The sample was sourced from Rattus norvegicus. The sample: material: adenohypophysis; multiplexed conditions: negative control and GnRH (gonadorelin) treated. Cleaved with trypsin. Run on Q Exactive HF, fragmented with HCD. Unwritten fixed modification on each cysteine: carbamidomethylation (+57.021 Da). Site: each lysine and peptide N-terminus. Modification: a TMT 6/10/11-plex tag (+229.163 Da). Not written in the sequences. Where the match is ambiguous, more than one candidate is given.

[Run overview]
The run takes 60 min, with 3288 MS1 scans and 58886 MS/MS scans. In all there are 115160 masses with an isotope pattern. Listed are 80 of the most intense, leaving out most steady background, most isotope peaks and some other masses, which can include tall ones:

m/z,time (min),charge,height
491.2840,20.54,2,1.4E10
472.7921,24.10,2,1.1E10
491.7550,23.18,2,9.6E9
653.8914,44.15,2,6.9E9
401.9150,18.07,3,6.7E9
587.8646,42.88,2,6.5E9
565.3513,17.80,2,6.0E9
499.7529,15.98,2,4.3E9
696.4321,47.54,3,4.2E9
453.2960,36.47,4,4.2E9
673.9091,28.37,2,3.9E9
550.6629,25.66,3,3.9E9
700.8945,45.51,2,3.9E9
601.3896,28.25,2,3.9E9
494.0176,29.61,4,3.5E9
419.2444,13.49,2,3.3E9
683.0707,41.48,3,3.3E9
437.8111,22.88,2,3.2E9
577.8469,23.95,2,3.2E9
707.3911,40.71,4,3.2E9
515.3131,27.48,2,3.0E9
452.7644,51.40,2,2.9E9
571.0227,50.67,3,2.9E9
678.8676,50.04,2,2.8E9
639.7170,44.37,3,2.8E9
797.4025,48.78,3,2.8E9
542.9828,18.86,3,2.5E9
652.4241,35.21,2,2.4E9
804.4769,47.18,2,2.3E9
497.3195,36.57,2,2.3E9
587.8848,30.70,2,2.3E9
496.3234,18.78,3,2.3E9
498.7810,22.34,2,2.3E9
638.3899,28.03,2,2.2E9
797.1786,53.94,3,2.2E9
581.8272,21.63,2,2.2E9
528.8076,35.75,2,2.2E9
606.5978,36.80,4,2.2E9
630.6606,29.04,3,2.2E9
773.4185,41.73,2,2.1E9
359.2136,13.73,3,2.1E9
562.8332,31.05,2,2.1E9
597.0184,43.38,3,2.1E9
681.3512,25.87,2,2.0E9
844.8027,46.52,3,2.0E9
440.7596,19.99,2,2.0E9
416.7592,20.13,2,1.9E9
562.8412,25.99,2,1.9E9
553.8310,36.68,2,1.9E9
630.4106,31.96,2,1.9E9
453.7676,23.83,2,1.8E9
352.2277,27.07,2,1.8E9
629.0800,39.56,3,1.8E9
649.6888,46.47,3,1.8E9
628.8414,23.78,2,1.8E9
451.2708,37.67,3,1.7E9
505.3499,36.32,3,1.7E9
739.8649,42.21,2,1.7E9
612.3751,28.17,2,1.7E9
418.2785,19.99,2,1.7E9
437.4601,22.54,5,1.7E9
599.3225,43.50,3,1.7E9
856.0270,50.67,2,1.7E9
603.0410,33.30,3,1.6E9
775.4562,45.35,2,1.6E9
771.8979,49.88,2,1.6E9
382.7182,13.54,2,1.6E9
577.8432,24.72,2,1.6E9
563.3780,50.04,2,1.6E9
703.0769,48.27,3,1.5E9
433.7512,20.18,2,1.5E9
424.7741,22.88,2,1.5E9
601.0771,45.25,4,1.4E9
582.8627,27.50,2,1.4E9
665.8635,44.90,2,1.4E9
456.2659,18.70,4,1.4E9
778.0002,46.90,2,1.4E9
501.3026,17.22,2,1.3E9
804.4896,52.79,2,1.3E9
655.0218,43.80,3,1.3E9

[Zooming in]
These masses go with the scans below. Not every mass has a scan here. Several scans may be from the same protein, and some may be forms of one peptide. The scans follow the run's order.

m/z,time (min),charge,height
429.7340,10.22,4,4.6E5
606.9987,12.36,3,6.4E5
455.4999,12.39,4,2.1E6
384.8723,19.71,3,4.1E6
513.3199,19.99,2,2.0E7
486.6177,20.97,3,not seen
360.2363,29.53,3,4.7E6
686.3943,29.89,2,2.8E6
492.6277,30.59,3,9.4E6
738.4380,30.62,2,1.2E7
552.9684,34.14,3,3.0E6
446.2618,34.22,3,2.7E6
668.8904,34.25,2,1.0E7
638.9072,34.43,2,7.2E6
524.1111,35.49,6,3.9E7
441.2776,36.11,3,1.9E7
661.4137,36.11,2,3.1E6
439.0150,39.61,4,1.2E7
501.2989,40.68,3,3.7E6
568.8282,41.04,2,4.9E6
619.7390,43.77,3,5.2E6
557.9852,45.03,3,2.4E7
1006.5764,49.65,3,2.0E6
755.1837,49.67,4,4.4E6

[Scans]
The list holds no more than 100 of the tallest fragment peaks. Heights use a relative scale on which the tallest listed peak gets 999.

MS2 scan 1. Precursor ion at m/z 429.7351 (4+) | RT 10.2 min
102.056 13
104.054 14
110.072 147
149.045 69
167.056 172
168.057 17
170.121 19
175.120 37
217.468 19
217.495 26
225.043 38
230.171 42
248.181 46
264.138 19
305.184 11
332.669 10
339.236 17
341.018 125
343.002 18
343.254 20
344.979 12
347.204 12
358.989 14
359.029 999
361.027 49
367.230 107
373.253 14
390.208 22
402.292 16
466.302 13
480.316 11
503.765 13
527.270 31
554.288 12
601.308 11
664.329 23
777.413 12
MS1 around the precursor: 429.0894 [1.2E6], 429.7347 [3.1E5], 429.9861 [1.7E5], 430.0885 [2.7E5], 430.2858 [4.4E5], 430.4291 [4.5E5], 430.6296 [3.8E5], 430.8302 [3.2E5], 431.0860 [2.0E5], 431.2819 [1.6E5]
Best hit: HIETSAALHHNTR, high
Source protein: GTP-binding protein REM 2 (Rem2, Q9WTY2)
Fragment annotation: 102.056 = E immonium, 110.072 = H immonium, 175.120 = y1, 230.171 = cleaved tag, 264.138 = y4++, 305.184 = b3++, 332.669 = y5++, 339.236 = a1, 367.230 = b1, 390.208 = y3, 480.316 = b2, 503.765 = y9++, 527.270 = y4, 554.288 = y10++, 664.329 = y5, 777.413 = y6

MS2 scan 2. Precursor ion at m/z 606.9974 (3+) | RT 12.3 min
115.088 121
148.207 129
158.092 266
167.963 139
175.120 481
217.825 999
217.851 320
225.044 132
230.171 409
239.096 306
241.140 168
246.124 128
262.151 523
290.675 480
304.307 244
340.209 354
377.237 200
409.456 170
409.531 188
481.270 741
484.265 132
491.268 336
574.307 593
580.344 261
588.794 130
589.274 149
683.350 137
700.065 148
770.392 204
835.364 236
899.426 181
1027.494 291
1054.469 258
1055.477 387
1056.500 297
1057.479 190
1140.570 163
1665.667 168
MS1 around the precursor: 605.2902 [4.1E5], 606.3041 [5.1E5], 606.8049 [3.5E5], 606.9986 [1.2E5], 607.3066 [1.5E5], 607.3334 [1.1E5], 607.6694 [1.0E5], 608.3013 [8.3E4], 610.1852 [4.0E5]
Best hit: NHVVLQESAQHATR, high
Source protein: CWF19-like protein 1 (Cwf19l1, A6JHE9)
Fragment annotation: 158.092 = y1-NH3, 175.120 = y1, 230.171 = cleaved tag, 241.140 = b2++, 290.675 = b3++, 340.209 = b4++, 481.270 = b2, 484.265 = y4, 580.344 = b3, 683.350 = y6, 770.392 = y7, 899.426 = y8, 1027.494 = y9, 1140.570 = y10

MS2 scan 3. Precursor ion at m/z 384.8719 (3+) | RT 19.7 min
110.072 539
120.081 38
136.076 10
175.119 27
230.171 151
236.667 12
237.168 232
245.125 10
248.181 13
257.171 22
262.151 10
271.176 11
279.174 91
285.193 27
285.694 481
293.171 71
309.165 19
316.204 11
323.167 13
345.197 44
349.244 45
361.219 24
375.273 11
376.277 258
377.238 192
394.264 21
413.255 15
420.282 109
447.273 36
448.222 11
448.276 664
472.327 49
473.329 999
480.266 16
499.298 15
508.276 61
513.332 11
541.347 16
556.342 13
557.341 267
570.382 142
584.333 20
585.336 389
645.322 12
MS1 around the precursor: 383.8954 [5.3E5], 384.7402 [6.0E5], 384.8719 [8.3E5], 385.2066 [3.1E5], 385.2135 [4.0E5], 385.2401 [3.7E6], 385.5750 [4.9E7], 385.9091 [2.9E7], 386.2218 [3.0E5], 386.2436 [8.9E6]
Best hit: DYHFVSR, fairly high
Source protein: Protein PALS1 (Pals1, B4F7E7)
Fragment annotation: 110.072 = H immonium, 120.081 = F immonium, 136.076 = Y immonium, 175.119 = y1, 230.171 = cleaved tag, 245.125 = y2-NH3, 262.151 = y2, 323.167 = b3++, 345.197 = b1, 361.219 = y3, 480.266 = a2, 645.322 = b3

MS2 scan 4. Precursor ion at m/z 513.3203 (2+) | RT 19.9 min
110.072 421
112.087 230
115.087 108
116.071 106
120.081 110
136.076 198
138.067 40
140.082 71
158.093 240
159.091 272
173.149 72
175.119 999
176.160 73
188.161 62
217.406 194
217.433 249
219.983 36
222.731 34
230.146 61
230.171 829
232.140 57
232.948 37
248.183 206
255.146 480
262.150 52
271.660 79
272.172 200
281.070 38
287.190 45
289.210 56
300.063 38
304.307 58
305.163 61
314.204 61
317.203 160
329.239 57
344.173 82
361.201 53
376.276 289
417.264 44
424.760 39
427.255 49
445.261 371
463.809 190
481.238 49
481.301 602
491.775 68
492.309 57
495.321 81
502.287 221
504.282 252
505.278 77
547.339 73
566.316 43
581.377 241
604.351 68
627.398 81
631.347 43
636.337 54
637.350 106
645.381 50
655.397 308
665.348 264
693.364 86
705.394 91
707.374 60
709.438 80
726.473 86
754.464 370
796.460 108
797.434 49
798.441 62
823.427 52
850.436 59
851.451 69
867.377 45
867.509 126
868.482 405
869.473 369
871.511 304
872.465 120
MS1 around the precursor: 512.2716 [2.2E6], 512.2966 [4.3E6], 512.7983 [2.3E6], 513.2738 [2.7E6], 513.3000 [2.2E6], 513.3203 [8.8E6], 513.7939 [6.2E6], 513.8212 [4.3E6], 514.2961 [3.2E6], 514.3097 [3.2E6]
Best hit: SQPLVPR, fairly high
Source protein: Mediator of RNA polymerase II transcription subunit 23 (Med23, Q5EB59)
Fragment annotation: 112.087 = R-NH3 immonium, 158.093 = y1-NH3, 175.119 = y1, 230.171 = cleaved tag, 255.146 = y2-NH3, 272.172 = y2, 289.210 = a1, 317.203 = b1, 417.264 = a2, 427.255 = b2-H2O, 445.261 = b2, 581.377 = y5, 655.397 = b4, 709.438 = y6, 726.473 = a5, 754.464 = b5

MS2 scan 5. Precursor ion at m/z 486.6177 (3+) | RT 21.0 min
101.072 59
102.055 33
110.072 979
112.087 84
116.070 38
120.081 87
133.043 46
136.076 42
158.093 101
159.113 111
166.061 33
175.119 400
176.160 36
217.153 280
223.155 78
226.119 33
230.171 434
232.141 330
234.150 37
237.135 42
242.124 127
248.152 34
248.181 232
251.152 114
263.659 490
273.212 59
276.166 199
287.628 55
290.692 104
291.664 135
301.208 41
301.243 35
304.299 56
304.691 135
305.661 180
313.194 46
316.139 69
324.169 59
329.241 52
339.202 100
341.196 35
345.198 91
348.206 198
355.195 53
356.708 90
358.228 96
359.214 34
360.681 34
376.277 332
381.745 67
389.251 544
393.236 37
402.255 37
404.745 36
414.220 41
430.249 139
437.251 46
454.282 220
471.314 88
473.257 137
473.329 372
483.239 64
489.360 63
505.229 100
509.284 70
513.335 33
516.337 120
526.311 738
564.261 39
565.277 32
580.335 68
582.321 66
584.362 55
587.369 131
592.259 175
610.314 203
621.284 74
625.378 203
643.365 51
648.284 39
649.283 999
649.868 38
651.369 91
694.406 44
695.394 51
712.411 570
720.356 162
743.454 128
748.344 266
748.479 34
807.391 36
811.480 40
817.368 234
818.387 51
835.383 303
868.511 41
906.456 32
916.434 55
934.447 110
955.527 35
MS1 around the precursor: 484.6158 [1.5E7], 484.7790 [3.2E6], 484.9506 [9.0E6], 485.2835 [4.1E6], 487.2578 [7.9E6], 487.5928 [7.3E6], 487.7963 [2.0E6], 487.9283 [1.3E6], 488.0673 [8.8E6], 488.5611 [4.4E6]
Best hit: ENHVFQPK isolated at M+1, low
Source protein: ATP-binding cassette sub-family C member 8 (Abcc8, Q09429), if the peptide is right
Fragment annotation: 101.072 = Q immonium, 102.055 = E immonium, 110.072 = H immonium, 120.081 = F immonium, 230.171 = cleaved tag, 305.661 = b3++, 355.195 = b4++, 359.214 = b1, 376.277 = y1, 473.257 = b2, 473.329 = y2, 582.321 = a3, 584.362 = y3-NH3, 610.314 = b3

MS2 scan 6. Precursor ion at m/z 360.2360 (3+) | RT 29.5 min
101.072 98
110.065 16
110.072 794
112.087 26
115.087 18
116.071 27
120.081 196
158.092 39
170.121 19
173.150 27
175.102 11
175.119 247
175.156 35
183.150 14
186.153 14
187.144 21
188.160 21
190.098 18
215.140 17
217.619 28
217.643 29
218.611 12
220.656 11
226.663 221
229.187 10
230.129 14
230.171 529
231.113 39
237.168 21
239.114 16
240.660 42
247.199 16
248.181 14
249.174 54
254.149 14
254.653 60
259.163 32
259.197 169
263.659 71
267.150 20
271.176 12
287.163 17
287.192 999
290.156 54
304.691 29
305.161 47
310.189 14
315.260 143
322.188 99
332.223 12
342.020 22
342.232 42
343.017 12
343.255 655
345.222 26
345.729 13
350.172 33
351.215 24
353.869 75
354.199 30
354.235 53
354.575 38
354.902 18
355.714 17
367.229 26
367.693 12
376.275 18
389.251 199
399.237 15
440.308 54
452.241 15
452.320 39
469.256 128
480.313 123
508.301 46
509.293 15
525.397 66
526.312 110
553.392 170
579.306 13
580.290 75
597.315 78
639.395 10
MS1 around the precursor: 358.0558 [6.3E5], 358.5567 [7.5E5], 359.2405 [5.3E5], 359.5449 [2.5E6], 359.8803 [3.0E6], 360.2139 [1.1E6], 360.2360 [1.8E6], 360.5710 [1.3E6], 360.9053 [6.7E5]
Best hit: LPLHTLR, medium; or LPIHTLR, very low
Mass alone cannot separate the I and L versions.
Source protein: ATP-binding cassette sub-family C member 8 (Abcc8, Q09429) (or a close relative)
Fragment annotation, assuming the first: 110.072 = H immonium, 112.087 = R-NH3 immonium, 158.092 = y1-NH3, 175.119 = y1, 187.144 = internal-TL-CO, 215.140 = internal-TL, 230.171 = cleaved tag, 239.114 = internal-HT, 254.653 = y4-H2O++, 263.659 = y4++, 271.176 = y2-NH3, 315.260 = a1, 343.255 = b1, 345.729 = b4++, 354.235 = parent-H2O+++, 389.251 = y3, 440.308 = b2, 508.301 = y4-H2O, 525.397 = a3, 526.312 = y4, 553.392 = b3, 639.395 = y5

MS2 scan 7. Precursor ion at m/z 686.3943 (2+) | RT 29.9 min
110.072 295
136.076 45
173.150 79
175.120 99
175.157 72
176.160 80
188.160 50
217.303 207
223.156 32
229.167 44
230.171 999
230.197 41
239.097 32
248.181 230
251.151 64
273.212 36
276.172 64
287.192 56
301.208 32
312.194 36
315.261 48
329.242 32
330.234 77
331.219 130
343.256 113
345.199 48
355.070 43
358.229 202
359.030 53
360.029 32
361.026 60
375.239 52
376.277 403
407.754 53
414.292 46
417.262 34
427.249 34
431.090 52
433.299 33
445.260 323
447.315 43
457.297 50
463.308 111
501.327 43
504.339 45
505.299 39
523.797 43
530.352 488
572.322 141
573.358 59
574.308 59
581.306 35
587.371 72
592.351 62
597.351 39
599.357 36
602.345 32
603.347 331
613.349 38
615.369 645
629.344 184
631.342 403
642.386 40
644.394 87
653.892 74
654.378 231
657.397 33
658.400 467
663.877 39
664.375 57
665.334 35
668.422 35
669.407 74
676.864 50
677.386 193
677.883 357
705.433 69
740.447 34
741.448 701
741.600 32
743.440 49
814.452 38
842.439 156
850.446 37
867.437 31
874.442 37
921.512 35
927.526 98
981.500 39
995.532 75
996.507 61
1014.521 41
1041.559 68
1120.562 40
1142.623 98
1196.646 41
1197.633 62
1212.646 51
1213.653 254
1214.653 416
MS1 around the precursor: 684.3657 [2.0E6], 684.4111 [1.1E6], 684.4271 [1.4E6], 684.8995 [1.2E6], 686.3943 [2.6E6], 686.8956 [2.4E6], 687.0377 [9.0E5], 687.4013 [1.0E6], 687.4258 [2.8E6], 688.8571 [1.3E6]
Best hit: TNWPNPGK, high
Source protein: RAD50-interacting protein 1 (Rint1, A0A8I5ZVY6)
Fragment annotation: 230.171 = cleaved tag, 331.219 = b1, 376.277 = y1, 417.262 = a2, 427.249 = b2-H2O, 433.299 = y2, 445.260 = b2, 530.352 = y3, 603.347 = a3, 631.342 = b3, 644.394 = y4, 677.386 = parent-H2O++, 677.883 = parent-NH3++, 741.448 = y5, 842.439 = b5, 927.526 = y6, 996.507 = b7

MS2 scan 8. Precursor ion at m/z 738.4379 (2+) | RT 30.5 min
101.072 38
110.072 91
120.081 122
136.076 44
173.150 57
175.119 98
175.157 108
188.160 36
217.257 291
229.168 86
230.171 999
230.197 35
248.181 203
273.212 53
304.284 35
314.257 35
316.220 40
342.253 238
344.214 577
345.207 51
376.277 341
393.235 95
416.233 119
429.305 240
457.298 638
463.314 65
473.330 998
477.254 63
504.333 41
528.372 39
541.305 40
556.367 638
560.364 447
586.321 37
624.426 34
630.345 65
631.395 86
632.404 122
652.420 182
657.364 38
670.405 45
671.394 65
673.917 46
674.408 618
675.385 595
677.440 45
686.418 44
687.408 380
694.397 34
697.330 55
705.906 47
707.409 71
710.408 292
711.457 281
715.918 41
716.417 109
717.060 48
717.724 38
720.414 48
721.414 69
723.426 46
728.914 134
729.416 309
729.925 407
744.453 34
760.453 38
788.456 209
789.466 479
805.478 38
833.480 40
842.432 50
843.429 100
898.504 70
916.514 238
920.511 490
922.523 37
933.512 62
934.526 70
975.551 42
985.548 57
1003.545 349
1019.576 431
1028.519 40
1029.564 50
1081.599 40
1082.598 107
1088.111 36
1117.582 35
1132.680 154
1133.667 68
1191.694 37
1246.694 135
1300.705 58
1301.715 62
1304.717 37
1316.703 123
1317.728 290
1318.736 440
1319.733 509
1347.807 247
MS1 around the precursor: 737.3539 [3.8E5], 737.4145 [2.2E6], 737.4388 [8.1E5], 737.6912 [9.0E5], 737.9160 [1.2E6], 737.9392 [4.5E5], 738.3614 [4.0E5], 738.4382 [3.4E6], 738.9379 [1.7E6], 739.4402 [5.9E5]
Best hit: NIVMTQSPK, high
Source protein: Ig-like domain-containing protein (AABR07060872.1, F1LTN6)
Fragment annotation: 101.072 = Q immonium, 230.171 = cleaved tag, 316.220 = a1, 344.214 = b1, 376.277 = y1, 429.305 = a2, 457.298 = b2, 473.330 = y2, 528.372 = a3, 556.367 = b3, 560.364 = y3, 670.405 = y4-H2O, 671.394 = y4-NH3, 687.408 = b4, 729.925 = parent-NH3++, 788.456 = b5, 789.466 = y5, 898.504 = b6-H2O, 916.514 = b6, 920.511 = y6, 975.551 = a7, 1003.545 = b7, 1019.576 = y7, 1082.598 = b8-H2O

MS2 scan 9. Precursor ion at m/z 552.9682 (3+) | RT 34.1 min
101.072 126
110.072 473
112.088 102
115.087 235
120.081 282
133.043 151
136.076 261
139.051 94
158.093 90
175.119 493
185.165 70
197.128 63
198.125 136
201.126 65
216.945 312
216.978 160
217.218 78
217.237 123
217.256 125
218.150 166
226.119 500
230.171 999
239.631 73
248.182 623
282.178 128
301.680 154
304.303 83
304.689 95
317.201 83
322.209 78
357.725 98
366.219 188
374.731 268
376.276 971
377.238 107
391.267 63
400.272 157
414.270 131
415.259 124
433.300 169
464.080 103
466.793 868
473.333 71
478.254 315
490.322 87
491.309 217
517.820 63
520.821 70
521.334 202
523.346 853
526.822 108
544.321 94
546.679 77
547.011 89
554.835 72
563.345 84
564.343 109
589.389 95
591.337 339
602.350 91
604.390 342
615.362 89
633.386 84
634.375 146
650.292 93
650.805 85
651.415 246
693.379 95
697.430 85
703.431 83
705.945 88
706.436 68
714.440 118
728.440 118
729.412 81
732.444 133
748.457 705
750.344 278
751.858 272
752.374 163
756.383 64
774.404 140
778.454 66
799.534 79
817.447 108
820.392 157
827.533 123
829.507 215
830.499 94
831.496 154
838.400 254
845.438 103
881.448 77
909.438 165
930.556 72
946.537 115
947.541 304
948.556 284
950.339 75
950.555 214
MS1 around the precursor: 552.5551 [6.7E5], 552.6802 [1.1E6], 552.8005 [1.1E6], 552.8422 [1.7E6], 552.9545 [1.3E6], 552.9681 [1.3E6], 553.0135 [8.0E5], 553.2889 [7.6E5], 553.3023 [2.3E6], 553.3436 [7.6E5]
Best hit: TM[Oxidation]LCSAPQFK, high
Source protein: CWF19-like protein 1 (Cwf19l1, A6JHE9)
Fragment annotation: 101.072 = Q immonium, 120.081 = F immonium, 133.043 = C(cam) immonium, 230.171 = cleaved tag, 366.219 = y4-NH3++, 374.731 = y4++, 376.276 = y1, 478.254 = b2, 523.346 = y2, 563.345 = a3, 591.337 = b3, 634.375 = y3-NH3, 748.457 = y4, 774.404 = b5-CH4SO, 820.392 = b5-H2O, 838.400 = b5, 845.438 = b6-CH4SO, 881.448 = a6, 909.438 = b6

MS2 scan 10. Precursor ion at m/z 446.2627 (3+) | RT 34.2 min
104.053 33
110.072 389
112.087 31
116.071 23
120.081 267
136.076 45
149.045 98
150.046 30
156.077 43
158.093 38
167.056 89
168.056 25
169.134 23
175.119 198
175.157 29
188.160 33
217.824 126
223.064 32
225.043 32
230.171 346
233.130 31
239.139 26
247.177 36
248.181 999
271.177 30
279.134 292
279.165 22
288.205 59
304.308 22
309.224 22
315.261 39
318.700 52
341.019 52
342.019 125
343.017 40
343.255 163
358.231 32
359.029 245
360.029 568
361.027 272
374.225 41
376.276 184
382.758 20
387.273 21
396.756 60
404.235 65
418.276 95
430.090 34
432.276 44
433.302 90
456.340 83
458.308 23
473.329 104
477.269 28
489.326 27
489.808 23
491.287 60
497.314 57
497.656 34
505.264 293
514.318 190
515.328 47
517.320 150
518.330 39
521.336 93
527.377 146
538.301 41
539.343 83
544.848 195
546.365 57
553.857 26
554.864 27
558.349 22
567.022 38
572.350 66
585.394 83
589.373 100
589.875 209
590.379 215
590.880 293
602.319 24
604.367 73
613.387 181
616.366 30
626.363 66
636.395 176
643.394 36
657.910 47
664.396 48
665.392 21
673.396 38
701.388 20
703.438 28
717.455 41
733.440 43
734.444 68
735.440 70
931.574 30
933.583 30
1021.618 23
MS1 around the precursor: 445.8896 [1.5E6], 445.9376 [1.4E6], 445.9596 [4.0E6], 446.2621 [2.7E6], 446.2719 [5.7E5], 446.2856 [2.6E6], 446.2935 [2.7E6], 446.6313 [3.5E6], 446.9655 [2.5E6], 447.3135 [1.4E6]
Best hit: GSMPVPYK, fairly high
Source protein: GTP-binding protein REM 2 (Rem2, Q9WTY2)
Fragment annotation: 104.053 = M immonium, 136.076 = Y immonium, 230.171 = cleaved tag, 318.700 = y3++, 374.225 = b2, 376.276 = y1, 477.269 = a3, 505.264 = b3, 539.343 = y2, 602.319 = b4, 636.395 = y3, 673.396 = a5, 701.388 = b5, 717.455 = y4-H2O

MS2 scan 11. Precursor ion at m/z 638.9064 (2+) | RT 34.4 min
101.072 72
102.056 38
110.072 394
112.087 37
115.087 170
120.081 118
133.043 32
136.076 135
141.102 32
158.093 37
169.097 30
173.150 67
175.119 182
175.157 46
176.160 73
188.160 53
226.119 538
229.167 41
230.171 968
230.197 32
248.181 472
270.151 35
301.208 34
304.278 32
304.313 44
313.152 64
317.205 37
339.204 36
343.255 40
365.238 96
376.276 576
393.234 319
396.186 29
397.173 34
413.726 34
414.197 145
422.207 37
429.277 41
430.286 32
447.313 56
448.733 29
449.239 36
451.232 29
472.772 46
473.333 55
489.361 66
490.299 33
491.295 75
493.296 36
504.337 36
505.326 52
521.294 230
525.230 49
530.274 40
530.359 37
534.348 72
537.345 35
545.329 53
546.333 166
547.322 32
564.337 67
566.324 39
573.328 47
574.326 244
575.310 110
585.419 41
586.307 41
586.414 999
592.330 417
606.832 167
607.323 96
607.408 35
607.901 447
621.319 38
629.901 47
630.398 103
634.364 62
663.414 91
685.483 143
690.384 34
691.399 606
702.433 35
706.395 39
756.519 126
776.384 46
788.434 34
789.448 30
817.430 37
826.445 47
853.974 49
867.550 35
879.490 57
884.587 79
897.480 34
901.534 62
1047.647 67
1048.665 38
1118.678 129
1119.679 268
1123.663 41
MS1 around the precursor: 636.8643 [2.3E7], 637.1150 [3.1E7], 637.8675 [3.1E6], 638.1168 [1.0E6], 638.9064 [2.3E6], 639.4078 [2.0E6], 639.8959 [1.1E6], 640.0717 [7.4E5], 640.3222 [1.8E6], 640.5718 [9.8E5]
Best hit: YQAVPLK, high
Source protein: ATP-binding cassette sub-family C member 8 (Abcc8, Q09429)
Fragment annotation: 101.072 = Q immonium, 136.076 = Y immonium, 230.171 = cleaved tag, 365.238 = a1, 376.276 = y1, 393.234 = b1, 489.361 = y2, 493.296 = a2, 521.294 = b2, 564.337 = a3, 574.326 = b3-H2O, 575.310 = b3-NH3, 586.414 = y3, 592.330 = b3, 629.901 = parent-H2O++, 630.398 = parent-NH3++, 685.483 = y4, 691.399 = b4, 756.519 = y5, 867.550 = y6-NH3, 884.587 = y6, 901.534 = b6

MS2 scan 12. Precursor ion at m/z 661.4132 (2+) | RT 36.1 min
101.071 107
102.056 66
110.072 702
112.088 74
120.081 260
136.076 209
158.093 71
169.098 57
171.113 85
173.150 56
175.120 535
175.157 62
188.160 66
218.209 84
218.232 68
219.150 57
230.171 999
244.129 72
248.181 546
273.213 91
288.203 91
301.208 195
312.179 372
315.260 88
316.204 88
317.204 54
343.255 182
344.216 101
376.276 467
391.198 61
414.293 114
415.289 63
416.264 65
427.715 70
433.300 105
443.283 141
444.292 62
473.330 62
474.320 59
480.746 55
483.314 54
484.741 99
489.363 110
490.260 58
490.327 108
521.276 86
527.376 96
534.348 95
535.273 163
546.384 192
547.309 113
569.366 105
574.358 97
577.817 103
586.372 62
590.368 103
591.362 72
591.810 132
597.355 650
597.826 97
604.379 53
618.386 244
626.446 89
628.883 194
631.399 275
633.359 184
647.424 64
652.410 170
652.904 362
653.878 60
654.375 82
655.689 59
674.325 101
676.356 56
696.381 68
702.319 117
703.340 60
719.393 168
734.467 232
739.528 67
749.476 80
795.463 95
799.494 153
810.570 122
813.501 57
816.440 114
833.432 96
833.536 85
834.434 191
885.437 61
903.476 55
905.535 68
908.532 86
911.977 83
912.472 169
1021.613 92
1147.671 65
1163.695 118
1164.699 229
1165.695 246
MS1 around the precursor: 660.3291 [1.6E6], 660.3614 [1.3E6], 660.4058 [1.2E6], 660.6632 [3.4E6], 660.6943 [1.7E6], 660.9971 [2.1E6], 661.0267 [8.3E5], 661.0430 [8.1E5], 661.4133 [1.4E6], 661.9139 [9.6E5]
Best hit: ALIVLAHAER, high
Source protein: NAD(P)H dehydrogenase [quinone] 1 (Nqo1, P05982)
Fragment annotation: 102.056 = E immonium, 110.072 = H immonium, 112.088 = R-NH3 immonium, 158.093 = y1-NH3, 175.120 = y1, 230.171 = cleaved tag, 273.213 = a1, 301.208 = b1, 414.293 = b2, 474.320 = b7++, 527.376 = b3, 574.358 = b9++, 626.446 = b4, 652.410 = parent-H2O++, 652.904 = parent-NH3++, 696.381 = y6, 739.528 = b5, 810.570 = b6, 908.532 = y8, 1021.613 = y9

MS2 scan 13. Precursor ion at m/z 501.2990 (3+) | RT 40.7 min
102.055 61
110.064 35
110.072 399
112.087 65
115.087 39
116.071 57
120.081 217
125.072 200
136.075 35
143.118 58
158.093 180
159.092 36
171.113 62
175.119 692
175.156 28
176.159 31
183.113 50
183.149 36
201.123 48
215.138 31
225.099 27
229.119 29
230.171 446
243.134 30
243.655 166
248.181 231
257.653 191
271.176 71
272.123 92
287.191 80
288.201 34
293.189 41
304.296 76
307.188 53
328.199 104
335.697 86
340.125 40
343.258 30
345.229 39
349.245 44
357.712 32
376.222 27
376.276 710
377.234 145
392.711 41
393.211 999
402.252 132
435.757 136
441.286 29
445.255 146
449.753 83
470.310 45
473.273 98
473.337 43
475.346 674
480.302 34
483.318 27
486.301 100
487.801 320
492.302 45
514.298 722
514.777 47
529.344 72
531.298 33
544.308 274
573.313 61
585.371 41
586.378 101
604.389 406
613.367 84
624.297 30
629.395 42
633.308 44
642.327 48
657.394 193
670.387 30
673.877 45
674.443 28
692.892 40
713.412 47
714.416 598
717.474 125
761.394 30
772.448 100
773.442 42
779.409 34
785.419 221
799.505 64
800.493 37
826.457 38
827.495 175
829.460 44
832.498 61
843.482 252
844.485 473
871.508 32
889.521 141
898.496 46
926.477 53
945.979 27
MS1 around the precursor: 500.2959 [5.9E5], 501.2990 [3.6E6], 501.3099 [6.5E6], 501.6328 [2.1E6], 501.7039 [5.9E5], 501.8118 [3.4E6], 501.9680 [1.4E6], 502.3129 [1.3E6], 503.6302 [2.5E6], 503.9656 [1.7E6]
Best hit: FHVGDLEVK, high
Source protein: Protocadherin gamma a8 (Pcdhga8, I6LBX5)
Fragment annotation: 102.055 = E immonium, 110.072 = H immonium, 120.081 = F immonium, 201.123 = internal-DL-CO, 215.138 = internal-LE-CO, 229.119 = internal-DL, 230.171 = cleaved tag, 243.134 = internal-LE, 257.653 = b2++, 272.123 = internal-VGD, 307.188 = b3++, 335.697 = b4++, 349.245 = a1, 376.276 = y1, 377.234 = b1, 393.211 = b5++, 449.753 = b6++, 475.346 = y2, 486.301 = a2, 514.298 = b2, 585.371 = a3, 586.378 = y3-H2O, 604.389 = y3, 613.367 = b3, 670.387 = b4, 717.474 = y4, 785.419 = b5, 832.498 = y5, 871.508 = y6-H2O, 889.521 = y6, 898.496 = b6
Further peaks fit a co-eluting peptide: GWALGIR (2+), giving 175.119 = y1, 288.201 = y2, 473.273 = b2, 529.344 = y5, 544.308 = b3, 657.394 = b4, 714.416 = b5, 827.495 = b6

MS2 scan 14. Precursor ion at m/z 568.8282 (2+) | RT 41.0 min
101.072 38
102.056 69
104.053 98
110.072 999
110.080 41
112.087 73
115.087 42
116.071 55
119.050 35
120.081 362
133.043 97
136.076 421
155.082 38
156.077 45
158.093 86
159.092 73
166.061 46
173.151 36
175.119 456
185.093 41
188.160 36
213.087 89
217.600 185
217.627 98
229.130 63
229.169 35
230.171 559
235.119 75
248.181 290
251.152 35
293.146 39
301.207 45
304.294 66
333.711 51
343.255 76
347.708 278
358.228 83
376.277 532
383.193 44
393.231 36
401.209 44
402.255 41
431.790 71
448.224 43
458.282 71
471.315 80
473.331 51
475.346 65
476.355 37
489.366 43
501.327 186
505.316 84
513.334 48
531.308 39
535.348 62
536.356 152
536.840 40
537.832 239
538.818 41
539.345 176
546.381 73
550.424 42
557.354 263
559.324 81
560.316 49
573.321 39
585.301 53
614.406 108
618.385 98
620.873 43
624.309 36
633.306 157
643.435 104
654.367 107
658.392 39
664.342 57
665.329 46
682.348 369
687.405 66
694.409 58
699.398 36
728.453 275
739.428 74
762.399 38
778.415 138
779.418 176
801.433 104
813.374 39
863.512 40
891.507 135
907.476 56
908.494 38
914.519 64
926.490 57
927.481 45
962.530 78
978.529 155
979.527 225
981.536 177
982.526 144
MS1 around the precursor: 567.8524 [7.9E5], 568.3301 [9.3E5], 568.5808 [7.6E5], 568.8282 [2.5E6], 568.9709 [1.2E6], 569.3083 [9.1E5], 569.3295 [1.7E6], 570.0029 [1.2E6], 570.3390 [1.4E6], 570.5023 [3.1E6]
Best hit: QLFCLAR, high
Source protein: ATP-binding cassette sub-family C member 8 (Abcc8, Q09429) (or a close relative)
Fragment annotation: 101.072 = Q immonium, 112.087 = R-NH3 immonium, 120.081 = F immonium, 133.043 = C(cam) immonium, 158.093 = y1-NH3, 175.119 = y1, 229.130 = y2-NH3, 230.171 = cleaved tag, 358.228 = b1, 471.315 = b2, 560.316 = parent-NH3++, 618.385 = b3, 762.399 = y6-NH3, 778.415 = b4, 779.418 = y6, 891.507 = b5, 962.530 = b6
Further peaks fit a co-eluting peptide: ATVLNYMPHCIR (3+), giving 402.255 = b2, 501.327 = b3, 614.406 = b4, 682.348 = y5, 728.453 = b5

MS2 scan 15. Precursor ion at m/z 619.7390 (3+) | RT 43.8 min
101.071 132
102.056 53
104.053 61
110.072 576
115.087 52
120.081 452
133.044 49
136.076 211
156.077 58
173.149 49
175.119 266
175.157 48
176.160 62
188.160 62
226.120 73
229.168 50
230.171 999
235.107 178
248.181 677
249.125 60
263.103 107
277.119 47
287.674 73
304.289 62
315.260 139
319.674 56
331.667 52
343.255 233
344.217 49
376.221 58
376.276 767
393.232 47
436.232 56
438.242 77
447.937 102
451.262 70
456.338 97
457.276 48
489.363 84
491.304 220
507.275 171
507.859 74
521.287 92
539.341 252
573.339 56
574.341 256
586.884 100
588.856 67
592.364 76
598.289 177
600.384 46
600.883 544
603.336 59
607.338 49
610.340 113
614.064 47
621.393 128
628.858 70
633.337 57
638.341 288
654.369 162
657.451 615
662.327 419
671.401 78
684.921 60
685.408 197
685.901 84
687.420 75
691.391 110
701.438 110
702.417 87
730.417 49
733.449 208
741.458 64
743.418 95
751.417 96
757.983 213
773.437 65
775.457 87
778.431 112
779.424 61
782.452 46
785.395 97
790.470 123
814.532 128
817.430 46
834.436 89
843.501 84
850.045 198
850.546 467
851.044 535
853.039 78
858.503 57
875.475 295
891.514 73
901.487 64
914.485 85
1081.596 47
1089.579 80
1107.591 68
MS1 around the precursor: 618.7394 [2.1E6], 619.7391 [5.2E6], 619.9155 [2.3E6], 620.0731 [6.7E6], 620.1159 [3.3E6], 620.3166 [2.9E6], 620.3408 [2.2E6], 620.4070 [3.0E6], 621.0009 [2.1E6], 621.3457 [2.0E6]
Best hit: IICNLKPALK, high
Source protein: Mediator of RNA polymerase II transcription subunit 23 (Med23, Q5EB59)
Fragment annotation: 133.044 = C(cam) immonium, 230.171 = cleaved tag, 315.260 = a1, 343.255 = b1, 376.276 = y1, 456.338 = b2, 489.363 = y2, 507.859 = y5++, 592.364 = b6-NH3++, 600.883 = b6++, 614.064 = parent-NH3+++, 657.451 = y4, 684.921 = b8++, 701.438 = y8++, 702.417 = a4, 730.417 = b4, 741.458 = b9++, 757.983 = y9++, 843.501 = b5

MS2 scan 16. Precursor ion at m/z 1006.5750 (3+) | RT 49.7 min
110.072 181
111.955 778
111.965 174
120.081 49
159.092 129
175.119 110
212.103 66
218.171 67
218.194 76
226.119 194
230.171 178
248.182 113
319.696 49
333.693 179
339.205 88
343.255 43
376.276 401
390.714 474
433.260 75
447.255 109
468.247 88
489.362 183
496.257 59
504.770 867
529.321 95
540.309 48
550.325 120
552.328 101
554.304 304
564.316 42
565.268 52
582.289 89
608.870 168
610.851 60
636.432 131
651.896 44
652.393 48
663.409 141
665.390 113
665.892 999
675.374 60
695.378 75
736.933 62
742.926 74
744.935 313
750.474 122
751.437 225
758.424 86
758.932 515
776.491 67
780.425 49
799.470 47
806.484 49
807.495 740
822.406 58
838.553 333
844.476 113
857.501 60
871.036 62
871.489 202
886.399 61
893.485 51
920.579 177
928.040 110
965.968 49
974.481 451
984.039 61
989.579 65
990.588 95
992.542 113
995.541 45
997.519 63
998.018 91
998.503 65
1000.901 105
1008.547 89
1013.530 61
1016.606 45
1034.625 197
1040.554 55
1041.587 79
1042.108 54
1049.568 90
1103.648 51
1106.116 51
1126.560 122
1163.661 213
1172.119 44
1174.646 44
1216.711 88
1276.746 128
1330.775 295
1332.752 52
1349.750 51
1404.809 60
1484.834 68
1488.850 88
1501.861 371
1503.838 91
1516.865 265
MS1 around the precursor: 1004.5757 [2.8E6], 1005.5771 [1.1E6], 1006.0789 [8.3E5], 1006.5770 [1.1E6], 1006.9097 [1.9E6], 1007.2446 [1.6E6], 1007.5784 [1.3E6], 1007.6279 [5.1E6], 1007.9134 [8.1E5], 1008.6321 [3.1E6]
Best hit: KVNESSLNWPQLENIGNFIK, high
Source protein: Calponin-3 (Cnn3, P37397)
Fragment annotation: 120.081 = F immonium, 159.092 = W immonium, 226.119 = internal-PQ, 230.171 = cleaved tag, 339.205 = internal-PQL, 376.276 = y1, 468.247 = internal-PQLE, 489.362 = y2, 552.328 = b6++, 582.289 = internal-PQLEN, 608.870 = b7++, 636.432 = y3, 665.892 = b8++, 695.378 = internal-PQLENI, 742.926 = y11-NH3++, 750.474 = y4, 751.437 = y11++, 758.932 = b9++, 807.495 = y5, 844.476 = y12++, 871.489 = b11++, 920.579 = y6, 928.040 = b12++, 984.039 = b13-NH3++, 992.542 = b13++, 1000.901 = parent-NH3+++, 1016.606 = b5, 1034.625 = y7, 1049.568 = b14++, 1103.648 = b6, 1106.116 = b15++, 1163.661 = y8, 1276.746 = y9, 1330.775 = b8, 1404.809 = y10, 1484.834 = y11-NH3, 1501.861 = y11, 1516.865 = b9

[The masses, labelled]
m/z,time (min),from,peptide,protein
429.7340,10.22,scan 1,HIETSAALHHNTR,Rem2
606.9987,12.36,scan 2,NHVVLQESAQHATR,Cwf19l1
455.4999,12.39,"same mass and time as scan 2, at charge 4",NHVVLQESAQHATR,Cwf19l1
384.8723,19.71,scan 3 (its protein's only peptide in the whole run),DYHFVSR,Pals1 (rests on one peptide)
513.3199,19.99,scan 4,SQPLVPR,Med23
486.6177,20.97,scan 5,ENHVFQPK isolated at M+1 (uncertain),"Abcc8, if the peptide is right"
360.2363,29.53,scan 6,LPLHTLR (I or L uncertain),Abcc8 (or a close relative)
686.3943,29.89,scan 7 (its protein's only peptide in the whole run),TNWPNPGK,Rint1 (rests on one peptide)
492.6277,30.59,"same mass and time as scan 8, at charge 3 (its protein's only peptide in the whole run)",NIVMTQSPK,Ig-like domain-containing protein (F1LTN6) (rests on one peptide)
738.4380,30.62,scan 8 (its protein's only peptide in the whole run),NIVMTQSPK,Ig-like domain-containing protein (F1LTN6) (rests on one peptide)
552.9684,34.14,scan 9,TM[Oxidation]LCSAPQFK,Cwf19l1
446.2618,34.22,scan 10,GSMPVPYK,Rem2
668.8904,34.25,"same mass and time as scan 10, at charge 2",GSMPVPYK,Rem2
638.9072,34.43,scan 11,YQAVPLK,Abcc8
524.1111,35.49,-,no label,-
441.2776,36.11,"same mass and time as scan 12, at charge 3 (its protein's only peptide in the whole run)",ALIVLAHAER,Nqo1 (rests on one peptide)
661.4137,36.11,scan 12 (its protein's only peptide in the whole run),ALIVLAHAER,Nqo1 (rests on one peptide)
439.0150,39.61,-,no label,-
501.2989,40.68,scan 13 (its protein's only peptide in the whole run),FHVGDLEVK,Pcdhga8 (rests on one peptide)
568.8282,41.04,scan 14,QLFCLAR,Abcc8 (or a close relative)
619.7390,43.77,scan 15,IICNLKPALK,Med23
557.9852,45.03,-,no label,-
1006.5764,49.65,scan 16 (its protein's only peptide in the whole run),KVNESSLNWPQLENIGNFIK,Cnn3 (rests on one peptide)
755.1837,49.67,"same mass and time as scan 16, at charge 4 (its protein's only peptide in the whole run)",KVNESSLNWPQLENIGNFIK,Cnn3 (rests on one peptide)

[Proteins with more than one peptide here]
- Scans 1 and 10: 2 peptides of GTP-binding protein REM 2 (Rem2, Q9WTY2). These scans cover residues 68-75 and 256-268 of its 341 residues.
- Scans 2 and 9: 2 peptides of CWF19-like protein 1 (Cwf19l1, A6JHE9). These scans cover residues 138-147 and 209-222 of its 537 residues.
- Scans 4 and 15: 2 peptides of Mediator of RNA polymerase II transcription subunit 23 (Med23, Q5EB59). These scans cover residues 1133-1139 and 1317-1326 of its 1367 residues.
- Scans 6, 11 and 14: 3 peptides of ATP-binding cassette sub-family C member 8 (Abcc8, Q09429). These scans cover residues 638-644, 1413-1419 and 1488-1494 of its 1582 residues. 2 of the peptides could also come from a close relative. Scan 5 may belong here too.